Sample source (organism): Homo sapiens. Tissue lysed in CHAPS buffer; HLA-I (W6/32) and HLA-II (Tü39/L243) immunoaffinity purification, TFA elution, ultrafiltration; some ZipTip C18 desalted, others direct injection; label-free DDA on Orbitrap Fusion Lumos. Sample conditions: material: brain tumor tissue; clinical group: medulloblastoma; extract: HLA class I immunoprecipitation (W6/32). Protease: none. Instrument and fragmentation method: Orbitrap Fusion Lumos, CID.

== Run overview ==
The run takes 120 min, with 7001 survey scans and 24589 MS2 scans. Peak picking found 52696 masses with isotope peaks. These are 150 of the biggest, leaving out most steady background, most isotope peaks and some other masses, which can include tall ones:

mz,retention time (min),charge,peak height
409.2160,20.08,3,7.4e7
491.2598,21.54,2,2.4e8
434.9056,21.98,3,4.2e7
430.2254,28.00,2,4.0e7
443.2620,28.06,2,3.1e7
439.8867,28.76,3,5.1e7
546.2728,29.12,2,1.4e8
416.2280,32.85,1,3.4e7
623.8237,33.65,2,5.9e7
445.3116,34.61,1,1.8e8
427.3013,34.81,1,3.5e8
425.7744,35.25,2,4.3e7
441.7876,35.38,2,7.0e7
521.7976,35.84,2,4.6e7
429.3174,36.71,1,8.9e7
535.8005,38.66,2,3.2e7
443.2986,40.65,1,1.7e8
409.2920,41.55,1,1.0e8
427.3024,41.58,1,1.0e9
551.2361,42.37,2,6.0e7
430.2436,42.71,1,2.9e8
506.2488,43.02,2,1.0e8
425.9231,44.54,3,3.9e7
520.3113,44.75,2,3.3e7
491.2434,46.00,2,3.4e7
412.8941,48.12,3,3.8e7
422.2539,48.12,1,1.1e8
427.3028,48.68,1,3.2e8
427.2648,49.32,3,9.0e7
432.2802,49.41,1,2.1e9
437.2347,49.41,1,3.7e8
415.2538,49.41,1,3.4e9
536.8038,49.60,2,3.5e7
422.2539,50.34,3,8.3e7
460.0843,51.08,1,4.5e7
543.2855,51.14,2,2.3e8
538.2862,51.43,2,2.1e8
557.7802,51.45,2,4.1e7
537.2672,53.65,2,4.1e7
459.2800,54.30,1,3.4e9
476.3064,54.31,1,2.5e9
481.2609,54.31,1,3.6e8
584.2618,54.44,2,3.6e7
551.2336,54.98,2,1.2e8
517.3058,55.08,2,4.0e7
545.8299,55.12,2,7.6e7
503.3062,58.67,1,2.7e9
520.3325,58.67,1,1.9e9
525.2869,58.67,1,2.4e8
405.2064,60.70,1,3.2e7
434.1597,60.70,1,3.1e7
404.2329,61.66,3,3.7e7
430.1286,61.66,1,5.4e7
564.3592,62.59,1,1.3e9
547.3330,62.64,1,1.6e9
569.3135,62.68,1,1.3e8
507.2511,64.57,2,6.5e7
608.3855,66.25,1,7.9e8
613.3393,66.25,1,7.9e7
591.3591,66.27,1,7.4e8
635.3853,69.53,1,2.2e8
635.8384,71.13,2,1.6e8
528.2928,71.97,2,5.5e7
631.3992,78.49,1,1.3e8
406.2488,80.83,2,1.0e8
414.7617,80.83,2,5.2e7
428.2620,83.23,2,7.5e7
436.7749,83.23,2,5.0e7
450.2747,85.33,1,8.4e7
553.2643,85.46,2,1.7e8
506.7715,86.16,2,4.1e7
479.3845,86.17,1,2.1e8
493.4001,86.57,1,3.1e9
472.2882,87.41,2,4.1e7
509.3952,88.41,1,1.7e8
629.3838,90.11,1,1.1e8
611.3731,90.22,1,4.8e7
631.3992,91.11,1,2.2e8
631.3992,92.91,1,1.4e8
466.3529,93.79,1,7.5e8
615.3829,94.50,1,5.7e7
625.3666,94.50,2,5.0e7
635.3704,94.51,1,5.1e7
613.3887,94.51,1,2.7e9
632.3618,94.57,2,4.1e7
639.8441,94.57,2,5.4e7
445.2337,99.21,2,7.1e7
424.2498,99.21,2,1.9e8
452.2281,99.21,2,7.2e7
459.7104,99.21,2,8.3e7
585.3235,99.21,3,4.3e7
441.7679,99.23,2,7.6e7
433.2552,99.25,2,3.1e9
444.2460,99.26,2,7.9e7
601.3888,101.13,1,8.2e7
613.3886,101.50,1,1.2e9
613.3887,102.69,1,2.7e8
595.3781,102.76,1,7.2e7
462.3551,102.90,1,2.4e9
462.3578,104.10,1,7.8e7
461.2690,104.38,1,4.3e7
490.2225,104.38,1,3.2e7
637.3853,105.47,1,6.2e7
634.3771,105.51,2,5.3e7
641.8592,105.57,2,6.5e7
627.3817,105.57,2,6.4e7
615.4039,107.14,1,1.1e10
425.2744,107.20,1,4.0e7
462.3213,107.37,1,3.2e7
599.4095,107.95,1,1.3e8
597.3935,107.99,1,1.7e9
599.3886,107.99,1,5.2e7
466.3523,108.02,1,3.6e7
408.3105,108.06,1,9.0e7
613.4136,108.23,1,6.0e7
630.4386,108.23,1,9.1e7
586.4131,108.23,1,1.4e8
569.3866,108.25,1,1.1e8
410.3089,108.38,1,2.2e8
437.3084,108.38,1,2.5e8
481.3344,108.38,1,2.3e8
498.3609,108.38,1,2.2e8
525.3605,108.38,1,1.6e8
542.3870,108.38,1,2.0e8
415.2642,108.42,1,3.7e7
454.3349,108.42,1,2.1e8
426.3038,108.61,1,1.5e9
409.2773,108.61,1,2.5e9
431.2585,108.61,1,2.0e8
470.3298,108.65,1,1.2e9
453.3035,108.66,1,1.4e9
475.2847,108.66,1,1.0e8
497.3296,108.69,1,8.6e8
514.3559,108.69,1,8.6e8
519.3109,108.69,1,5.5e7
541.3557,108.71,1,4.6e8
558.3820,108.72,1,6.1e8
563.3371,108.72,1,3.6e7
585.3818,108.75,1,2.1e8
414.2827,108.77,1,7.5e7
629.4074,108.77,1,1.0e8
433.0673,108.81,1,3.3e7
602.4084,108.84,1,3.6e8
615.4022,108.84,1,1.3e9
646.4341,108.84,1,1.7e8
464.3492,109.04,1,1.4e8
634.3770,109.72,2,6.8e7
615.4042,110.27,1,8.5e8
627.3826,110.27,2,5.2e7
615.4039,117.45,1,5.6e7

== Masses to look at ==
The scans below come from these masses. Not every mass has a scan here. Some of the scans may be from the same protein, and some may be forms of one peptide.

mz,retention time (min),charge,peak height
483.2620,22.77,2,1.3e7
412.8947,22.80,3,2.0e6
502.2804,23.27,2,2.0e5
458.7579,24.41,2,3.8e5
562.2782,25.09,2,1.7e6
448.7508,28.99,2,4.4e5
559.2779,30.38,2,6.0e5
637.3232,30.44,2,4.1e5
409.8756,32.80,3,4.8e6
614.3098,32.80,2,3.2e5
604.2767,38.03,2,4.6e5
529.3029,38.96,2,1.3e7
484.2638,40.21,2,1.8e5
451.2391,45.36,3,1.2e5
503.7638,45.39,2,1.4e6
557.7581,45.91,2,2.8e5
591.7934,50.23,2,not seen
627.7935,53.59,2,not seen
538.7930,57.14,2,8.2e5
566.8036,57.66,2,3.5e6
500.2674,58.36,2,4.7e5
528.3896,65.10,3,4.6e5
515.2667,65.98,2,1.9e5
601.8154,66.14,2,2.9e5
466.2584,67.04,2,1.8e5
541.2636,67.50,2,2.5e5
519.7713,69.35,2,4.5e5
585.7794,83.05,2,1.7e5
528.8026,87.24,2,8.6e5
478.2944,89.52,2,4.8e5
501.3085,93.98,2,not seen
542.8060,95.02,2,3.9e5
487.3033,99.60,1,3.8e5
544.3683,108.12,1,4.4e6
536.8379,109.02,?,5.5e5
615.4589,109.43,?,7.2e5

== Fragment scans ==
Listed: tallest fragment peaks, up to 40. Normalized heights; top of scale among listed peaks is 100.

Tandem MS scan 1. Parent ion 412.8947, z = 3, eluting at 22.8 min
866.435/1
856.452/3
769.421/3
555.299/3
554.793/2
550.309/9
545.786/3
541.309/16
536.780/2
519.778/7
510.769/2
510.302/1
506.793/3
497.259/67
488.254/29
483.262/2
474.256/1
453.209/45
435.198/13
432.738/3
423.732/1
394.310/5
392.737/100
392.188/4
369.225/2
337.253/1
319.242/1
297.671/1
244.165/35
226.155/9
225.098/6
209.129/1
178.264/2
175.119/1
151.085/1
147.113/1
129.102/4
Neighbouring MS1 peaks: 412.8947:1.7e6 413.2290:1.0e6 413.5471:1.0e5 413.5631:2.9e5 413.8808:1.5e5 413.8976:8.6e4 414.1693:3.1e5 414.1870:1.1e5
Peaks accounted for:
y1+ 147.113
y2+ 244.165
y7++ 392.737
y9++ 506.793
y10++ 550.309
b2+ 225.098
b4+ 453.209
b8++ 432.738
b9++ 497.259
b10++ 545.786
y1-H2O+ 129.102
y2-H2O+ 226.155
b4-H2O+ 435.198
b8-H2O++ 423.732
b9-H2O++ 488.254
b10-H2O++ 536.780
Candidates, best first:
- HSIDGRVVEPK (prob. 0.99)
Protein: Heterogeneous nuclear ribonucleoproteins A2/B1 (HNRNPA2B1, P22626)

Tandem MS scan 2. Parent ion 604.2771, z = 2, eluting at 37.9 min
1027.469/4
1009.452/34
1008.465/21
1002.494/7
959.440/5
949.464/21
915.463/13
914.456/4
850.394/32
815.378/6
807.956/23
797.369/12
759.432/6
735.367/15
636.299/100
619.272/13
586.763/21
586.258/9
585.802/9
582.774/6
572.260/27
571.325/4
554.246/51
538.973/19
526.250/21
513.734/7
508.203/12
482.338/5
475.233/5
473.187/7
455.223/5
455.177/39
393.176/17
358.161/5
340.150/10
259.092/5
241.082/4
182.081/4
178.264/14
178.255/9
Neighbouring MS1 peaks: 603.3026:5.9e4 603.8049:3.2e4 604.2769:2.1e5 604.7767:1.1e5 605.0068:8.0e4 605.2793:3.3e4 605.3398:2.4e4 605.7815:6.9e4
Peaks accounted for:
y1+ 182.081
y3+ 393.176
y4+ 508.203
y5+ 636.299
y6+ 735.367
y7+ 850.394
y8+ 949.464
y8++ 475.233
b2+ 259.092
b3+ 358.161
b4+ 473.187
b5+ 572.260
b7+ 815.378
y5-NH3+ 619.272
b2-H2O+ 241.082
b3-H2O+ 340.150
b4-H2O+ 455.177
b5-H2O+ 554.246
b7-H2O+ 797.369
b9-H2O+ 1008.465
b9-NH3+ 1009.452
internal KDPN 455.223
Candidates, best first:
- EEVDVKDPNY (prob. 0.99)
Protein: Programmed cell death protein 4 (PDCD4, Q53EL6)

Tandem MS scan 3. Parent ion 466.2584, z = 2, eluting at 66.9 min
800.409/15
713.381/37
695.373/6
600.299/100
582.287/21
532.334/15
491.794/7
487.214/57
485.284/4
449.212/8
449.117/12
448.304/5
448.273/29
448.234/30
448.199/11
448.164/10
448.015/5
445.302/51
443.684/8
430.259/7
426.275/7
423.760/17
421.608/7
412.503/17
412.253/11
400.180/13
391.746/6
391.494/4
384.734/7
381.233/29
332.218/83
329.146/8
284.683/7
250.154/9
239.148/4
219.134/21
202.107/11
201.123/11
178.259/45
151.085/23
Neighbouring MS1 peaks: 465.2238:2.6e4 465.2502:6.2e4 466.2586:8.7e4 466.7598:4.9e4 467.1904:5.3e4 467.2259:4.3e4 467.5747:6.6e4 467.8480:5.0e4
Peaks accounted for:
y2+ 219.134
y3+ 332.218
y4+ 445.302
y5+ 532.334
b3+ 329.146
b4+ 400.180
b5+ 487.214
b6+ 600.299
b7+ 713.381
b8+ 800.409
y2-H2O+ 201.123
b6-H2O+ 582.287
b7-H2O+ 695.373
Candidates, best first:
- AEQASILSL (prob. 0.95)
Protein: Interleukin enhancer-binding factor 2 (ILF2, Q12905)

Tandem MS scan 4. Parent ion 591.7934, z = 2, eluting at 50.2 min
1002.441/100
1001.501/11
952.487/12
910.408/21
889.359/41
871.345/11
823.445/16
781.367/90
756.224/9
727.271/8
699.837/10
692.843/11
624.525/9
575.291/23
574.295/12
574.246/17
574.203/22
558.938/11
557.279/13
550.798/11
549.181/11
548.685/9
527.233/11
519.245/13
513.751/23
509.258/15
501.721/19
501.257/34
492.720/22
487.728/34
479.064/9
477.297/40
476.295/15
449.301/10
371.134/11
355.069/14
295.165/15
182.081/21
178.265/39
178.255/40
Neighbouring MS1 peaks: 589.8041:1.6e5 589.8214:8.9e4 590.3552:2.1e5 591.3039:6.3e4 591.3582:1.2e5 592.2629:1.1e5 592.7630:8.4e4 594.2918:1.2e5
Peaks accounted for:
y1+ 182.081
y6+ 823.445
y7+ 952.487
b8+ 1001.501
b8++ 501.257
Candidates, best first:
- TEEPQRLFY (prob. 0.90)
Protein: Bcl-2-modifying factor (BMF, Q96LC9)

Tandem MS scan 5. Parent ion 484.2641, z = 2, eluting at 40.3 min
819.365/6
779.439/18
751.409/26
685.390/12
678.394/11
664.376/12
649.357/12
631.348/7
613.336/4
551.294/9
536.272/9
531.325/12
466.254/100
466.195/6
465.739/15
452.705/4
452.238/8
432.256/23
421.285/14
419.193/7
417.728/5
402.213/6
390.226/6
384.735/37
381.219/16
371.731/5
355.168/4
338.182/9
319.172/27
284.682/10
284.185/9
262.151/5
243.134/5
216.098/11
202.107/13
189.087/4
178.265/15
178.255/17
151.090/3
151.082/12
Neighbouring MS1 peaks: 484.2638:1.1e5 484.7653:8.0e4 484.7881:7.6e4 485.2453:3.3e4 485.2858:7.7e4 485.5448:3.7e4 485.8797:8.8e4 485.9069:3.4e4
Peaks accounted for:
y2+ 262.151
y3+ 319.172
y4+ 432.256
y5+ 531.325
y6+ 678.394
y7+ 779.439
y7++ 390.226
b2+ 189.087
b5+ 536.272
b6+ 649.357
y7-H2O++ 381.219
b4-H2O+ 419.193
b6-H2O+ 631.348
Candidates, best first:
- STTFVLGSR (prob. 0.99)
Protein: Deoxynucleotidyltransferase terminal-interacting protein 1 (DNTTIP1, Q9H147)

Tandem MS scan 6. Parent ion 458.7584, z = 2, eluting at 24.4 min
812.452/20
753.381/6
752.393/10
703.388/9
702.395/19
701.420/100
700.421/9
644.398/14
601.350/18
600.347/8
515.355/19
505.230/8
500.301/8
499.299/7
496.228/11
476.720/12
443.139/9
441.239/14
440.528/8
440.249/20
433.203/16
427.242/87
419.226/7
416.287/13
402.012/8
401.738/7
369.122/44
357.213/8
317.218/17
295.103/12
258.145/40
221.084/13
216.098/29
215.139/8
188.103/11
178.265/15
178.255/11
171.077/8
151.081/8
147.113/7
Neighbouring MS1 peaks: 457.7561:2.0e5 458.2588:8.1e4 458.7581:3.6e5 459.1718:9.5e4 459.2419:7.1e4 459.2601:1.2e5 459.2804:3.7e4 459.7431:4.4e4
Peaks accounted for:
y1+ 147.113
y3+ 317.218
y4+ 416.287
y5+ 515.355
y6+ 644.398
y7+ 701.420
y8++ 401.738
b2+ 216.098
b8-H2O+ 752.393
b8-NH3+ 753.381
a2+ 188.103
Candidates, best first:
- NTGEVVAVK (prob. 0.99)
Protein: Tyrosine-protein kinase JAK2 (JAK2, O60674)

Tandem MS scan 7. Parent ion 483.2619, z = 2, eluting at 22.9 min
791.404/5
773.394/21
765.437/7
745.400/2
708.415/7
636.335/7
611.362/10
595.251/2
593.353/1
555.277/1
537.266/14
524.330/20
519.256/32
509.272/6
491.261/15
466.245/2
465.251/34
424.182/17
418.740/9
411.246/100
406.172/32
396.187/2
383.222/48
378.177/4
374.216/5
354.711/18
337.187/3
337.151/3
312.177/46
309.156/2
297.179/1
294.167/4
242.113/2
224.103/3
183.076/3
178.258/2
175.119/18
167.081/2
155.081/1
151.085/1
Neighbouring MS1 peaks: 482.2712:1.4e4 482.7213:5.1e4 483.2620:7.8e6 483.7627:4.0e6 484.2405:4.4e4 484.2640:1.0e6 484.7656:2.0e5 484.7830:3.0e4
Peaks accounted for:
y1+ 175.119
y2+ 312.177
y3+ 411.246
y4+ 524.330
y5+ 611.362
y6+ 708.415
y6++ 354.711
y7+ 765.437
y7++ 383.222
y8++ 418.740
b6+ 555.277
b8+ 791.404
y2-H2O+ 294.167
y5-H2O+ 593.353
y5-H2O++ 297.179
y7-H2O++ 374.216
b2-H2O+ 183.076
b4-H2O+ 337.151
b5-H2O+ 424.182
b6-H2O+ 537.266
b7-H2O+ 636.335
b8-H2O+ 773.394
internal GP 155.081
internal GPS-H2O 224.103
internal GPS 242.113
Candidates, best first:
- EAGPSIVHR (prob. 0.99)
Protein: Actin, alpha skeletal muscle (ACTA1, P68133) (or a close relative)

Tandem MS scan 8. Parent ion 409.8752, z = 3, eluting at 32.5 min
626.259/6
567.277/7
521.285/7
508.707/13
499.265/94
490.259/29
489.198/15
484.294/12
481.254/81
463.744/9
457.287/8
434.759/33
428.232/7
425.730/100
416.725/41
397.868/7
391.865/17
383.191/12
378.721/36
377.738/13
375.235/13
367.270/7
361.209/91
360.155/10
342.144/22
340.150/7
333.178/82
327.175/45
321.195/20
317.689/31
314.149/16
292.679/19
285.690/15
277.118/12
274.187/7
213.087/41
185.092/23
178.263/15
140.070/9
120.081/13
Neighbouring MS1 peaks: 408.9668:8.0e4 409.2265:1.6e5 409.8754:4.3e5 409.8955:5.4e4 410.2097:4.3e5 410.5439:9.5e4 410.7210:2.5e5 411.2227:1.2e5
Peaks accounted for:
y2+ 274.187
y5++ 292.679
y6++ 361.209
y7++ 425.730
y8++ 499.265
y8+++ 333.178
y7-H2O++ 416.725
y8-H2O++ 490.259
b2-H2O+ 213.087
b3-H2O+ 360.155
b4-H2O+ 489.198
b5-H2O+ 626.259
internal FE 277.118
imm(F) 120.081
Candidates, best first:
- ETFEHPNVVR (prob. 0.99)
Protein: Cyclin-dependent kinase 6 (CDK6, Q00534)

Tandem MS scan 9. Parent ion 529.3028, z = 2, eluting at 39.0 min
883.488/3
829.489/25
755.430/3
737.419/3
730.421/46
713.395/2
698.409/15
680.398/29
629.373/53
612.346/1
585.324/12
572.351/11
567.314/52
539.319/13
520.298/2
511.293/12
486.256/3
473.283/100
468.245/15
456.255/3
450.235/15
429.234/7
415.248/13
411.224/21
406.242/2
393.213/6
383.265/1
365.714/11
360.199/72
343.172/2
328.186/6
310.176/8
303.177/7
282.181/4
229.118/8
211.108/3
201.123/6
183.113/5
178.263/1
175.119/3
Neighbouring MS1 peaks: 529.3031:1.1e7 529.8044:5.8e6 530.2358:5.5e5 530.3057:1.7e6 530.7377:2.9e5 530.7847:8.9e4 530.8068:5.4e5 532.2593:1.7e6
Peaks accounted for:
y1+ 175.119
y2+ 303.177
y3+ 360.199
y4+ 473.283
y5+ 572.351
y6+ 629.373
y7+ 730.421
y7++ 365.714
y8+ 829.489
y8++ 415.248
b2+ 229.118
b3+ 328.186
b4+ 429.234
b5+ 486.256
b6+ 585.324
b7+ 698.409
b8+ 755.430
b9+ 883.488
y3-NH3+ 343.172
y4-NH3+ 456.255
y6-NH3+ 612.346
y7-NH3+ 713.395
y8-H2O++ 406.242
b2-H2O+ 211.108
b3-H2O+ 310.176
b4-H2O+ 411.224
b5-H2O+ 468.245
b6-H2O+ 567.314
b7-H2O+ 680.398
b8-H2O+ 737.419
a2+ 201.123
p-H2O++ 520.298
Candidates, best first:
- EVVTGVIGQR (prob. 0.99)
Protein: Guanylate cyclase soluble subunit beta-1 (GUCY1B1, Q02153)

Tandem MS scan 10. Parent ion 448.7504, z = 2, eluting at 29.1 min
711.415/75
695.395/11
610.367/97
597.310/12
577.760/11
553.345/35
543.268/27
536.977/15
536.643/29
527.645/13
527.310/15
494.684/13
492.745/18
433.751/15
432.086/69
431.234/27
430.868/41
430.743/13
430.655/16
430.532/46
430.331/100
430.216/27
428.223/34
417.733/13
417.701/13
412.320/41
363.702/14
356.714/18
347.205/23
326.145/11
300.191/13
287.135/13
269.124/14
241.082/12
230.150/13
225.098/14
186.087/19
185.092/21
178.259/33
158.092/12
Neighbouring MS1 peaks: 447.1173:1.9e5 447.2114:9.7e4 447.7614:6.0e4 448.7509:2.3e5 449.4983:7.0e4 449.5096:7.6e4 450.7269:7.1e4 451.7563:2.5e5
Peaks accounted for:
y3+ 300.191
y5+ 553.345
y6+ 610.367
y7+ 711.415
b2+ 186.087
b3+ 287.135
b6+ 597.310
y7-H2O++ 347.205
b3-H2O+ 269.124
b4-H2O+ 326.145
a2+ 158.092
Candidates, best first:
- NATGPRPAL (prob. 0.99)
Protein: Dynamin-1-like protein (DNM1L, O00429)

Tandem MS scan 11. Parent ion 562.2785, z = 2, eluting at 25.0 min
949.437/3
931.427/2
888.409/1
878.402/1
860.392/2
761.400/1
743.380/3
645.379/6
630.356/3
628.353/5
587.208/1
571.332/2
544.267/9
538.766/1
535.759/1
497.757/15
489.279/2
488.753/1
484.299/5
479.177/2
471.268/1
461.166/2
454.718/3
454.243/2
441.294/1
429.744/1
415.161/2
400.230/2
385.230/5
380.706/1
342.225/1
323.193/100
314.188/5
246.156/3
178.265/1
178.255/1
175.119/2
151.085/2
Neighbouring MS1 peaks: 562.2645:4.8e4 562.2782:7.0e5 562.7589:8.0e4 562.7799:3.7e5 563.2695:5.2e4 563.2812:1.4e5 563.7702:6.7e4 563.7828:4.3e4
Peaks accounted for:
y1+ 175.119
y2+ 246.156
y6+ 645.379
y6++ 323.193
y7++ 380.706
y8++ 454.243
y9++ 497.757
b4+ 479.177
b8+ 878.402
b9+ 949.437
y3-NH3+ 385.230
y4-NH3+ 484.299
y5-NH3+ 571.332
y6-NH3+ 628.353
y6-H2O++ 314.188
y7-NH3+ 743.380
y9-H2O++ 488.753
b4-H2O+ 461.166
b8-H2O+ 860.392
b9-H2O+ 931.427
internal GSVR 400.230
Candidates, best first:
- ESFDGSVRAR (prob. 0.99)
Protein: Nucleolin (NCL, P19338)

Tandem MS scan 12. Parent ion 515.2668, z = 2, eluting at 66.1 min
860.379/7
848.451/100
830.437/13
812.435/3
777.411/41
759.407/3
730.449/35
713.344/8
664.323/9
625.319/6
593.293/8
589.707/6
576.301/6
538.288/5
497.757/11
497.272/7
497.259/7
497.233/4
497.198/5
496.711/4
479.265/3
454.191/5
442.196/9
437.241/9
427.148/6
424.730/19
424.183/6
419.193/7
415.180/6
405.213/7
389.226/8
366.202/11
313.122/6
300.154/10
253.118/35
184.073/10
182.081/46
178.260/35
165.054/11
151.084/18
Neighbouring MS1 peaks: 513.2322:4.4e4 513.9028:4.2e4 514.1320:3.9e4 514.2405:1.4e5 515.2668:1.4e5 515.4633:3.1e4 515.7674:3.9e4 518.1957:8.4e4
Peaks accounted for:
y1+ 182.081
y2+ 253.118
y3+ 366.202
y4+ 437.241
y5+ 538.288
y6+ 625.319
b3+ 405.213
b5+ 593.293
b6+ 664.323
b7+ 777.411
b8+ 848.451
b7-H2O+ 759.407
b8-H2O+ 830.437
Candidates, best first:
- YQLSTALAY (prob. 0.99)
Protein: Focal adhesion kinase 1 (PTK2, Q05397)

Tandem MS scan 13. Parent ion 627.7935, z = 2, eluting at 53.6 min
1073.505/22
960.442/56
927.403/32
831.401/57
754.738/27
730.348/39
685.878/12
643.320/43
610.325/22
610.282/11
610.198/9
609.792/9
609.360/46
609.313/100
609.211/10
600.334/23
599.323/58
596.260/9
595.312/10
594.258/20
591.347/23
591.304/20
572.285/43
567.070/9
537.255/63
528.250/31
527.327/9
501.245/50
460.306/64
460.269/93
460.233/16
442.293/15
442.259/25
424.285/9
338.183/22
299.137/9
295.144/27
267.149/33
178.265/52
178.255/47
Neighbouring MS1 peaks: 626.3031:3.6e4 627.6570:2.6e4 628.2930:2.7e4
Peaks accounted for:
y2+ 338.183
y3+ 501.245
y4+ 572.285
y5+ 643.320
y6+ 730.348
y7+ 831.401
y8+ 960.442
b2+ 295.144
b9+ 1073.505
b9++ 537.255
b5-H2O+ 594.258
b9-H2O++ 528.250
a2+ 267.149
Candidates, best first:
- FFETSAAYRY (prob. 0.99)
Protein: GTP-binding protein Rit1 (RIT1, Q92963)

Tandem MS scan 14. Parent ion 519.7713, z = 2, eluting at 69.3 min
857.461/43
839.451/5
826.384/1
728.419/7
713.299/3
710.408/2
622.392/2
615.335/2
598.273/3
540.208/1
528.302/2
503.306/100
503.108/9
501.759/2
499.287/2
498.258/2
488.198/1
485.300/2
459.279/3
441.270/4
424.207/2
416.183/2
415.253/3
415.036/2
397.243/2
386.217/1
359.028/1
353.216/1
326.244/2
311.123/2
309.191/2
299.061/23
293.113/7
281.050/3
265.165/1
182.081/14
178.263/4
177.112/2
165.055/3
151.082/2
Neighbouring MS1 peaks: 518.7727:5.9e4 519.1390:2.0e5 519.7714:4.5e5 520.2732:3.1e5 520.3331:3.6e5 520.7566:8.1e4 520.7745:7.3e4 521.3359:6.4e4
Peaks accounted for:
y1+ 182.081
y2+ 311.123
y3+ 424.207
y5+ 598.273
y6+ 713.299
y7+ 826.384
b3+ 326.244
b4+ 441.270
b5+ 528.302
b6+ 615.335
b7+ 728.419
b8+ 857.461
y2-H2O+ 293.113
b7-H2O+ 710.408
b8-H2O+ 839.451
Candidates, best first:
- VLLDSSLEY (prob. 0.90)
- LLVDSSLEY (prob. 0.10)
Protein: T-complex protein 1 subunit gamma (CCT3, P49368)

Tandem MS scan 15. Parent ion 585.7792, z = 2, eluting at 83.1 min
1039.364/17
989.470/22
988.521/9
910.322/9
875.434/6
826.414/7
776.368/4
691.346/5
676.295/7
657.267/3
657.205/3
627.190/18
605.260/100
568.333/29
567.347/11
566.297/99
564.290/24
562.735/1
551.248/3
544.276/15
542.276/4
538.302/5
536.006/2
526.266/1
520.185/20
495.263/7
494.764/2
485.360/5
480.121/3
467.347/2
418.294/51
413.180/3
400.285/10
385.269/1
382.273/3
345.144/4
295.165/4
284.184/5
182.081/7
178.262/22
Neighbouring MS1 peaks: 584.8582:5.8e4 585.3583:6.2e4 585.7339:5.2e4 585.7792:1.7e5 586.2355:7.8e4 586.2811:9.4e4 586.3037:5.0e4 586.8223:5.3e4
Peaks accounted for:
y1+ 182.081
y2+ 345.144
y4+ 605.260
y5+ 676.295
b4+ 495.263
b5+ 566.297
b7+ 826.414
b8+ 989.470
a5+ 538.302
Candidates, best first:
- YLFAAPYYY (prob. 0.99)
Protein: Leucine-zipper-like transcriptional regulator 1 (LZTR1, Q8N653)

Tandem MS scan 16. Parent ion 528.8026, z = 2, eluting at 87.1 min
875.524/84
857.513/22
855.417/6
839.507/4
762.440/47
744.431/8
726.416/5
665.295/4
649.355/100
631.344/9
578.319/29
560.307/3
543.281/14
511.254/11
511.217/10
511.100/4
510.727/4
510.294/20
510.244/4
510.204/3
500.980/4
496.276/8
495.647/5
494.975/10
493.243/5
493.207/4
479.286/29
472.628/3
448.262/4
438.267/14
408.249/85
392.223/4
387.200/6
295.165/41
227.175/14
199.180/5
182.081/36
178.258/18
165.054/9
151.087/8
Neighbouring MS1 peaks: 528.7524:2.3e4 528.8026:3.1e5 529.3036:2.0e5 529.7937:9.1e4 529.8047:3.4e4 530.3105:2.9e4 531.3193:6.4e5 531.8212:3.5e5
Peaks accounted for:
y1+ 182.081
y2+ 295.165
y3+ 408.249
y4+ 479.286
b5+ 578.319
b6+ 649.355
b7+ 762.440
b8+ 875.524
b5-H2O+ 560.307
b6-H2O+ 631.344
b7-H2O+ 744.431
b8-H2O+ 857.513
internal LL-CO 199.180
internal LL 227.175
Candidates, best first:
- YLSTLALLY (prob. 0.99)
Protein: Equilibrative nucleoside transporter 3 (SLC29A3, Q9BZD2)

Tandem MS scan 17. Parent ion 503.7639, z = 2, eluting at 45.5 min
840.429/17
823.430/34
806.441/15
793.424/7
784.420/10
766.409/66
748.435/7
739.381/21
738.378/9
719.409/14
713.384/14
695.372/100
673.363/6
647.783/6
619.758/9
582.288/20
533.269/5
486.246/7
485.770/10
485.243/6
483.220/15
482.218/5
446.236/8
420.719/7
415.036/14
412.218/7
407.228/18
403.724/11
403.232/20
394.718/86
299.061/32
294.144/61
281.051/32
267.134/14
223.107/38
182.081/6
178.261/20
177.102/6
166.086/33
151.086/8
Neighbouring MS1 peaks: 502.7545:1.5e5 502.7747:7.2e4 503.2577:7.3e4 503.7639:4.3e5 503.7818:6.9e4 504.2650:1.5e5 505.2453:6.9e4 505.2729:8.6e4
Peaks accounted for:
y1+ 166.086
y2+ 223.107
y3+ 294.144
y4+ 407.228
y7+ 748.435
b6+ 713.384
b7+ 784.420
b4-H2O+ 483.220
b5-H2O+ 582.288
b6-H2O+ 695.372
b7-H2O+ 766.409
b8-H2O+ 823.430
b8-H2O++ 412.218
Candidates, best first:
- EENKVIAGF (prob. 0.99)
Protein: Synaptic vesicle membrane protein VAT-1 homolog-like (VAT1L, Q9HCJ6)

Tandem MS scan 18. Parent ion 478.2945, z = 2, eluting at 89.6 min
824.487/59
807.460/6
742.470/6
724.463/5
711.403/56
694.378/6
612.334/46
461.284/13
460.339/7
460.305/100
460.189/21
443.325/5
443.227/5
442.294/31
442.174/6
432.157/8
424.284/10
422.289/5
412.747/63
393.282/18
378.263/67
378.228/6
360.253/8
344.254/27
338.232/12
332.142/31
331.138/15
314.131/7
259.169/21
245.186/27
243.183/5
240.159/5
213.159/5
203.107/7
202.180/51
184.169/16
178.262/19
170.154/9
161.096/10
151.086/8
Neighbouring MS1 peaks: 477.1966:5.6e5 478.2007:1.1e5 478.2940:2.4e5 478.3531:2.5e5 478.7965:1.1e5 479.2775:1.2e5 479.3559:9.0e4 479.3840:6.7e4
Peaks accounted for:
y2+ 245.186
y3+ 344.254
y4+ 443.325
y7+ 742.470
b6+ 612.334
b7+ 711.403
b8+ 824.487
y7-H2O+ 724.463
b7-NH3+ 694.378
b8-NH3+ 807.460
Candidates, best first:
- NVADLVVIL (prob. 0.98)
Protein: Interleukin enhancer-binding factor 2 (ILF2, Q12905)

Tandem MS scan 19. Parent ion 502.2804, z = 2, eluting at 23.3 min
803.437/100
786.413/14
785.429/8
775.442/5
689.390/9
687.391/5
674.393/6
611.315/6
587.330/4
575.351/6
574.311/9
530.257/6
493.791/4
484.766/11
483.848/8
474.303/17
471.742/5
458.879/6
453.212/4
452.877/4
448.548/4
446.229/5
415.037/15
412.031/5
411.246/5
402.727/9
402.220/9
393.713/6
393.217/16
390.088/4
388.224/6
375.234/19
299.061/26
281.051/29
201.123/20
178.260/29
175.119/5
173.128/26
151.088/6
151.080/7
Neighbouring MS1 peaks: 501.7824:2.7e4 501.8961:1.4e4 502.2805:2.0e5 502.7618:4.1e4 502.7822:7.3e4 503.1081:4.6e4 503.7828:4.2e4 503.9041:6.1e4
Peaks accounted for:
y1+ 175.119
y3+ 375.234
y4+ 474.303
y5+ 575.351
y6+ 689.390
y7+ 803.437
y7++ 402.220
b2+ 201.123
b5+ 530.257
y7-H2O+ 785.429
y7-NH3+ 786.413
y7-H2O++ 393.217
b6-H2O+ 611.315
a2+ 173.128
Candidates, best first:
- TVNNTVTVR (prob. 0.99)
Protein: Dedicator of cytokinesis protein 10 (DOCK10, Q96BY6)

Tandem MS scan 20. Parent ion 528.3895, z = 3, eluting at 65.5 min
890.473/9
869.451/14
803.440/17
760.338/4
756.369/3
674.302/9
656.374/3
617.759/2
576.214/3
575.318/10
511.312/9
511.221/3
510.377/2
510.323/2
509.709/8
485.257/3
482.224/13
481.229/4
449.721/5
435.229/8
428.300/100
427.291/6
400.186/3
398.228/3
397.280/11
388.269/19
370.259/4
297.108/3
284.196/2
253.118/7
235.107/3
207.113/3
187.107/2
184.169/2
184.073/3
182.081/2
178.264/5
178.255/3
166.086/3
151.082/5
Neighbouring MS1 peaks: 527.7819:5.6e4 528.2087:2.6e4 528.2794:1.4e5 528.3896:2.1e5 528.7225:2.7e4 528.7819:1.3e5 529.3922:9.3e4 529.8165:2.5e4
Peaks accounted for: none made
Candidates, best first: no reliable match

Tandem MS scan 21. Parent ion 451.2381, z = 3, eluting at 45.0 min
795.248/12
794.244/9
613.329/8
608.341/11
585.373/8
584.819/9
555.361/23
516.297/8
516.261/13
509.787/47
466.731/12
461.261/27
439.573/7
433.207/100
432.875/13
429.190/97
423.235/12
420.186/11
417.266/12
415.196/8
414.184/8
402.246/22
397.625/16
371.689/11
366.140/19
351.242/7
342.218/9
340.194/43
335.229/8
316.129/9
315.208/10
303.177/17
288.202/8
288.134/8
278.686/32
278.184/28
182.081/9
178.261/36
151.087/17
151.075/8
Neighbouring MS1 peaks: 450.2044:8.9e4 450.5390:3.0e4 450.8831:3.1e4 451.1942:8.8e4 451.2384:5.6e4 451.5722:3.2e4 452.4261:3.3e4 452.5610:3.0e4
Peaks accounted for:
y2+ 303.177
y3+ 402.246
y5++ 315.208
y7++ 461.261
y8++ 509.787
y8+++ 340.194
b3-H2O+ 316.129
b8-H2O++ 466.731
b9-H2O++ 516.261
Candidates, best first:
- EGFPYEKVVQR (prob. 0.99)
Protein: Synaptotagmin-7 (SYT7, O43581)

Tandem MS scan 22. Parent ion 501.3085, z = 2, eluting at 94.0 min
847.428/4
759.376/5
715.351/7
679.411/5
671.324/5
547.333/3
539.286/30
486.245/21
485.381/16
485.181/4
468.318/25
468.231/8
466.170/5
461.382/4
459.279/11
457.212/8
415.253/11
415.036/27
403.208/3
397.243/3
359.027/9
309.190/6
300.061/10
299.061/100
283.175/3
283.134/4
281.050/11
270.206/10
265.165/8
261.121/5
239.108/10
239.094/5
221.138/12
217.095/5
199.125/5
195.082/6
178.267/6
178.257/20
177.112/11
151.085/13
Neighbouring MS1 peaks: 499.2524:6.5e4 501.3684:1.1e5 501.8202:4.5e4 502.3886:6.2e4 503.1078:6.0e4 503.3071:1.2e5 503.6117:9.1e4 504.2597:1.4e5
Peaks accounted for: none made
Candidates, best first: unknown

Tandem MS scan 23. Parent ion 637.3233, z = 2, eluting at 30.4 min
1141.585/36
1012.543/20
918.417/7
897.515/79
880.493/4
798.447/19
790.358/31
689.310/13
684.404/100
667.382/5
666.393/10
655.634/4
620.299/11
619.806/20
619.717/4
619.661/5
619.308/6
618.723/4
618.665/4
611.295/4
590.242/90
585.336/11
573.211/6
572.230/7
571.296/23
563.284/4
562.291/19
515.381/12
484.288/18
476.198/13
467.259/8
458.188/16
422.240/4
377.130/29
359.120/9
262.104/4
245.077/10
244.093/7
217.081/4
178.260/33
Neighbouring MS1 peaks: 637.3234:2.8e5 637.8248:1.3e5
Peaks accounted for:
y2+ 262.104
y3+ 377.130
y4+ 476.198
y5+ 590.242
y6+ 689.310
y7+ 790.358
y8+ 918.417
b4+ 484.288
b5+ 585.336
b6+ 684.404
b7+ 798.447
b8+ 897.515
b9+ 1012.543
b10+ 1141.585
b10++ 571.296
y2-H2O+ 244.093
y2-NH3+ 245.077
y3-H2O+ 359.120
y4-H2O+ 458.188
y5-H2O+ 572.230
y5-NH3+ 573.211
b4-NH3+ 467.259
b6-H2O+ 666.393
b6-NH3+ 667.382
b8-NH3+ 880.493
b10-H2O++ 562.291
Candidates, best first:
- KNLQTVNVDEN (prob. 0.99)
Protein: Large ribosomal subunit protein eL31 (RPL31, P62899)

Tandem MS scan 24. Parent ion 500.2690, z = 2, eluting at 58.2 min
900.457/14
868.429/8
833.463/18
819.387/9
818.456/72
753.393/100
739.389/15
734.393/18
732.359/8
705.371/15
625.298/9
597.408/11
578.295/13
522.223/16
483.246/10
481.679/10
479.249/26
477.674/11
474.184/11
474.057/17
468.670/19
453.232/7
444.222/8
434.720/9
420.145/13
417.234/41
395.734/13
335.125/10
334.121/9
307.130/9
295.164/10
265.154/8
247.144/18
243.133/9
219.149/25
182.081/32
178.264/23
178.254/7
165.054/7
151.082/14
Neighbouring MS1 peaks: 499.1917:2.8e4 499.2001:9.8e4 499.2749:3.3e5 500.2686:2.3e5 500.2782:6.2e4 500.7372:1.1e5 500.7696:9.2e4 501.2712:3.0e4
Peaks accounted for:
y1+ 182.081
y2+ 295.164
y5+ 625.298
y6+ 753.393
y7+ 900.457
b2+ 247.144
b6+ 705.371
b7+ 818.456
a2+ 219.149
internal SGWL 444.222
Candidates, best first:
- VFKSGWLY (prob. 0.99)
Protein: Dedicator of cytokinesis protein 10 (DOCK10, Q96BY6)

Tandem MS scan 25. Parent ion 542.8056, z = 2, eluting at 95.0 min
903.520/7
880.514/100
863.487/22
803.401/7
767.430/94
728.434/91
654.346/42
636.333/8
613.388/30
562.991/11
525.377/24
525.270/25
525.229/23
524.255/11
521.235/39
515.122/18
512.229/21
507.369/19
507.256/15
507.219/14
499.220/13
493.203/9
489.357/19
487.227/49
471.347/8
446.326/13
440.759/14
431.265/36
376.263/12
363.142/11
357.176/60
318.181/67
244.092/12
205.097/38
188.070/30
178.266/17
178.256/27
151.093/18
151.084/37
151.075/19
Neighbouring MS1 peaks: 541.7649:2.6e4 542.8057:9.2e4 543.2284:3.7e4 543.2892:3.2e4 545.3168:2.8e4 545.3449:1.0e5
Peaks accounted for:
y1+ 205.097
y2+ 318.181
y3+ 431.265
y6+ 728.434
b2+ 244.092
b3+ 357.176
b6+ 654.346
b7+ 767.430
b8+ 880.514
b6-H2O+ 636.333
b8-NH3+ 863.487
Candidates, best first:
- NEIPSLILW (prob. 0.99)
Protein: ATPase WRNIP1 (WRNIP1, Q96S55)

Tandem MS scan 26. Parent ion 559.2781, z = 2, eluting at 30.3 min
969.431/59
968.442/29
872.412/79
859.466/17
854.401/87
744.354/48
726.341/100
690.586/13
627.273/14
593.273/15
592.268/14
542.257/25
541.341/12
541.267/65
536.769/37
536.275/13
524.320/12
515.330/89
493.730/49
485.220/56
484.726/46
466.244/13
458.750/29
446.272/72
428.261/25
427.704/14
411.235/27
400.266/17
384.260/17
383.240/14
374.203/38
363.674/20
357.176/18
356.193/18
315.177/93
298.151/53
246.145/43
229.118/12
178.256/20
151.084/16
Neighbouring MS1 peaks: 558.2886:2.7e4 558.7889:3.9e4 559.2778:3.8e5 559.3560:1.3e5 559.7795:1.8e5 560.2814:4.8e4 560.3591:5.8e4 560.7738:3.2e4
Peaks accounted for:
y2+ 246.145
y3+ 374.203
y7+ 859.466
b6+ 744.354
b7+ 872.412
b8++ 493.730
y2-NH3+ 229.118
y3-H2O+ 356.193
y3-NH3+ 357.176
b5-H2O+ 627.273
b6-H2O+ 726.341
b6-H2O++ 363.674
b7-H2O+ 854.401
b7-H2O++ 427.704
b8-H2O+ 968.442
b8-NH3+ 969.431
b8-H2O++ 484.726
b8-NH3++ 485.220
Candidates, best first:
- EETREVQNL (prob. 0.99)
Protein: Splicing factor C9orf78 (C9orf78, Q9NZ63)

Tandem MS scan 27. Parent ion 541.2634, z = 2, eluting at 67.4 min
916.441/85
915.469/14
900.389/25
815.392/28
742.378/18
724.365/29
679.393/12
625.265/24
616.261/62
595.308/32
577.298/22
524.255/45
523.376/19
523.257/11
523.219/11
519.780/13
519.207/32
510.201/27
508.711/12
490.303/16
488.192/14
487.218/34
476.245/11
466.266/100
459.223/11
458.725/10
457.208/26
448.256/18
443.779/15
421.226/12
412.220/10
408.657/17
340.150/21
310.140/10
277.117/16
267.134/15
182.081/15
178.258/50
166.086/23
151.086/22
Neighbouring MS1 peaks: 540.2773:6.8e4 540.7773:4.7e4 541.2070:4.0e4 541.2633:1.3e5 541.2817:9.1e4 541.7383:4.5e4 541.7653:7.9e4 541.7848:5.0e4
Peaks accounted for:
y1+ 166.086
y2+ 267.134
y4+ 466.266
y5+ 595.308
y6+ 742.378
y7++ 421.226
b3+ 340.150
b4+ 487.218
b5+ 616.261
b7+ 815.392
b8+ 916.441
b8++ 458.725
y4-H2O+ 448.256
y5-H2O+ 577.298
y6-H2O+ 724.365
y7-H2O++ 412.220
a4+ 459.223
internal FE 277.117
Candidates, best first:
- [Gln->pyro-Glu]-QEVFEKATF (prob. 0.99)
Protein: Nucleolin (NCL, P19338)

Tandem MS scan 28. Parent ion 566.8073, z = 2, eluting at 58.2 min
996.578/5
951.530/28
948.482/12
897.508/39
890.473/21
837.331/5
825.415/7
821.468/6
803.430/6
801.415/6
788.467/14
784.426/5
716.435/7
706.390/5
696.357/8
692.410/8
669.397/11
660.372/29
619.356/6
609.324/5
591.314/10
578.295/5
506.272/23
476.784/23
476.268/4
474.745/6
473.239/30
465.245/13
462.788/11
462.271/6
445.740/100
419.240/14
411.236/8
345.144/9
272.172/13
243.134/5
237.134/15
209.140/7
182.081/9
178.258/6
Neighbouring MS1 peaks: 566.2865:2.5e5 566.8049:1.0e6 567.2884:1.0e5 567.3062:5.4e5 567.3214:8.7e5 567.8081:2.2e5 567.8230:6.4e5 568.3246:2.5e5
Peaks accounted for:
y1+ 182.081
y2+ 345.144
y6+ 801.415
y7+ 948.482
y7++ 474.745
b7+ 788.467
b8+ 951.530
b8++ 476.268
Candidates, best first:
- LAFSQKLYY (prob. 0.98)
Protein: Carbonic anhydrase 4 (CA4, P22748)
Probably mixed in: HVIDVKFLY/2 at m/z 567.32, with b2+ 237.134, b4+ 465.245, y5+ 669.397, b6+ 692.410, y6+ 784.426, y7+ 897.508, y8+ 996.578

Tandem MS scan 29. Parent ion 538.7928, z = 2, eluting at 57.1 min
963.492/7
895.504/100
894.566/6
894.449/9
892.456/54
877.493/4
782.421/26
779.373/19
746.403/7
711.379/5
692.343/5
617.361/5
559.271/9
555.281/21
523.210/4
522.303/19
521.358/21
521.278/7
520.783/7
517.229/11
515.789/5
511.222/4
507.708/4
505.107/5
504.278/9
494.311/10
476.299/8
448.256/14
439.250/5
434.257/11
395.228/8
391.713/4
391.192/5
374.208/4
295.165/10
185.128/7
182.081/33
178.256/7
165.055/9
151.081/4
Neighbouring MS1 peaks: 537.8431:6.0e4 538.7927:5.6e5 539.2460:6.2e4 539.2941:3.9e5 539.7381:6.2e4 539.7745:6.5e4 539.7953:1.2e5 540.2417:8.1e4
Peaks accounted for:
y1+ 182.081
y2+ 295.165
y4+ 555.281
y5+ 692.343
y6+ 779.373
y7+ 892.456
y8+ 963.492
b2+ 185.128
b5+ 522.303
b7+ 782.421
b7++ 391.713
b8+ 895.504
b8++ 448.256
b8-H2O+ 877.493
b8-H2O++ 439.250
a5+ 494.311
internal PYL 374.208
Candidates, best first:
- LALSHPYLY (prob. 0.99)
Protein: Prostacyclin receptor (PTGIR, P43119)

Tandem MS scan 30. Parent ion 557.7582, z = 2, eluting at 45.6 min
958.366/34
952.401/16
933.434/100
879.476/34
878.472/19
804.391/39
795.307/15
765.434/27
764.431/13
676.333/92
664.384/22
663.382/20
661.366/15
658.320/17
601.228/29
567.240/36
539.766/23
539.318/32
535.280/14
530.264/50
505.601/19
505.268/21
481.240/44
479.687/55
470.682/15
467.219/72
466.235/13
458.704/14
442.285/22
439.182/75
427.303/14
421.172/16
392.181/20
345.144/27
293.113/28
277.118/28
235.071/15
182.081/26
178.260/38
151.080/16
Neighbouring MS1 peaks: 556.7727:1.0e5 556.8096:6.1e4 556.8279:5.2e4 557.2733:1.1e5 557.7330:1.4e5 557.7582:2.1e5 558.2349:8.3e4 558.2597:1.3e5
Peaks accounted for:
y1+ 182.081
y3+ 439.182
y4+ 567.240
b6+ 676.333
b7+ 804.391
b8+ 933.434
y2-H2O+ 293.113
y3-H2O+ 421.172
b5-H2O+ 530.264
b6-H2O+ 658.320
Candidates, best first:
- VM[Oxidation]TSLQQEY (prob. 0.99)
Protein: Focal adhesion kinase 1 (PTK2, Q05397)

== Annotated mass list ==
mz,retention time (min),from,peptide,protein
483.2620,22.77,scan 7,EAGPSIVHR,ACTA1 (or a close relative)
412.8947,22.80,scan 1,HSIDGRVVEPK,HNRNPA2B1
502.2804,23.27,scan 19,TVNNTVTVR,DOCK10
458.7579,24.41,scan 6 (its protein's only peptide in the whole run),NTGEVVAVK,JAK2 (rests on one peptide)
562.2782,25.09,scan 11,ESFDGSVRAR,NCL
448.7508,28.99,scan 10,NATGPRPAL,DNM1L
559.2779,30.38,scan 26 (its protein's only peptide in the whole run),EETREVQNL,C9orf78 (rests on one peptide)
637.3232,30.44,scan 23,KNLQTVNVDEN,RPL31
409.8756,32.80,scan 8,ETFEHPNVVR,CDK6
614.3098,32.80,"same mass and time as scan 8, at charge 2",ETFEHPNVVR,CDK6
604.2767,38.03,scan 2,EEVDVKDPNY,PDCD4
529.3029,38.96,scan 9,EVVTGVIGQR,GUCY1B1
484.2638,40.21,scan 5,STTFVLGSR,DNTTIP1
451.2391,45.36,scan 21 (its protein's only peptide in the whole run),EGFPYEKVVQR,SYT7 (rests on one peptide)
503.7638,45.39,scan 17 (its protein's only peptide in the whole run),EENKVIAGF,VAT1L (rests on one peptide)
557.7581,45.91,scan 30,VM[Oxidation]TSLQQEY,PTK2
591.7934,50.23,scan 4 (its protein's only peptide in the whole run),TEEPQRLFY,BMF (rests on one peptide)
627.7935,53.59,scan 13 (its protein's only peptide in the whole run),FFETSAAYRY,RIT1 (rests on one peptide)
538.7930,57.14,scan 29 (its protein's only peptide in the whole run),LALSHPYLY,PTGIR (rests on one peptide)
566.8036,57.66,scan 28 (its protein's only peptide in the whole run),LAFSQKLYY,CA4 (rests on one peptide)
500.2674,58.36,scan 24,VFKSGWLY,DOCK10
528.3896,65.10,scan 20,unlabelled,-
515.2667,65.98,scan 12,YQLSTALAY,PTK2
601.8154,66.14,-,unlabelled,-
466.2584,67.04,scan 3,AEQASILSL,ILF2
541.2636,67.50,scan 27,[Gln->pyro-Glu]-QEVFEKATF,NCL
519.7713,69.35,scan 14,VLLDSSLEY,CCT3
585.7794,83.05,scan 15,YLFAAPYYY,LZTR1
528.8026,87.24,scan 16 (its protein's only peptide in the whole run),YLSTLALLY,SLC29A3 (rests on one peptide)
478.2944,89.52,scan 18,NVADLVVIL,ILF2
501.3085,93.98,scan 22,unlabelled,-
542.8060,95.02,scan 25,NEIPSLILW,WRNIP1
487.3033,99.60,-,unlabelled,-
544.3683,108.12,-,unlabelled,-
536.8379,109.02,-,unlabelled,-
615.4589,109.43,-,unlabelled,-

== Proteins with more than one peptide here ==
- Scans 3 and 18: 2 peptides of Interleukin enhancer-binding factor 2 (ILF2, Q12905). These scans cover residues 69-77 and 118-126 of its 390 residues.
- Scans 11 and 27: 2 peptides of Nucleolin (NCL, P19338). These scans cover residues 503-511 and 590-599 of its 710 residues.
- Scans 12 and 30: 2 peptides of Focal adhesion kinase 1 (PTK2, Q05397). These scans cover residues 528-536 and 1008-1016 of its 1052 residues.
- Scans 19 and 24: 2 peptides of Dedicator of cytokinesis protein 10 (DOCK10, Q96BY6). These scans cover residues 182-189 and 196-204 of its 2186 residues.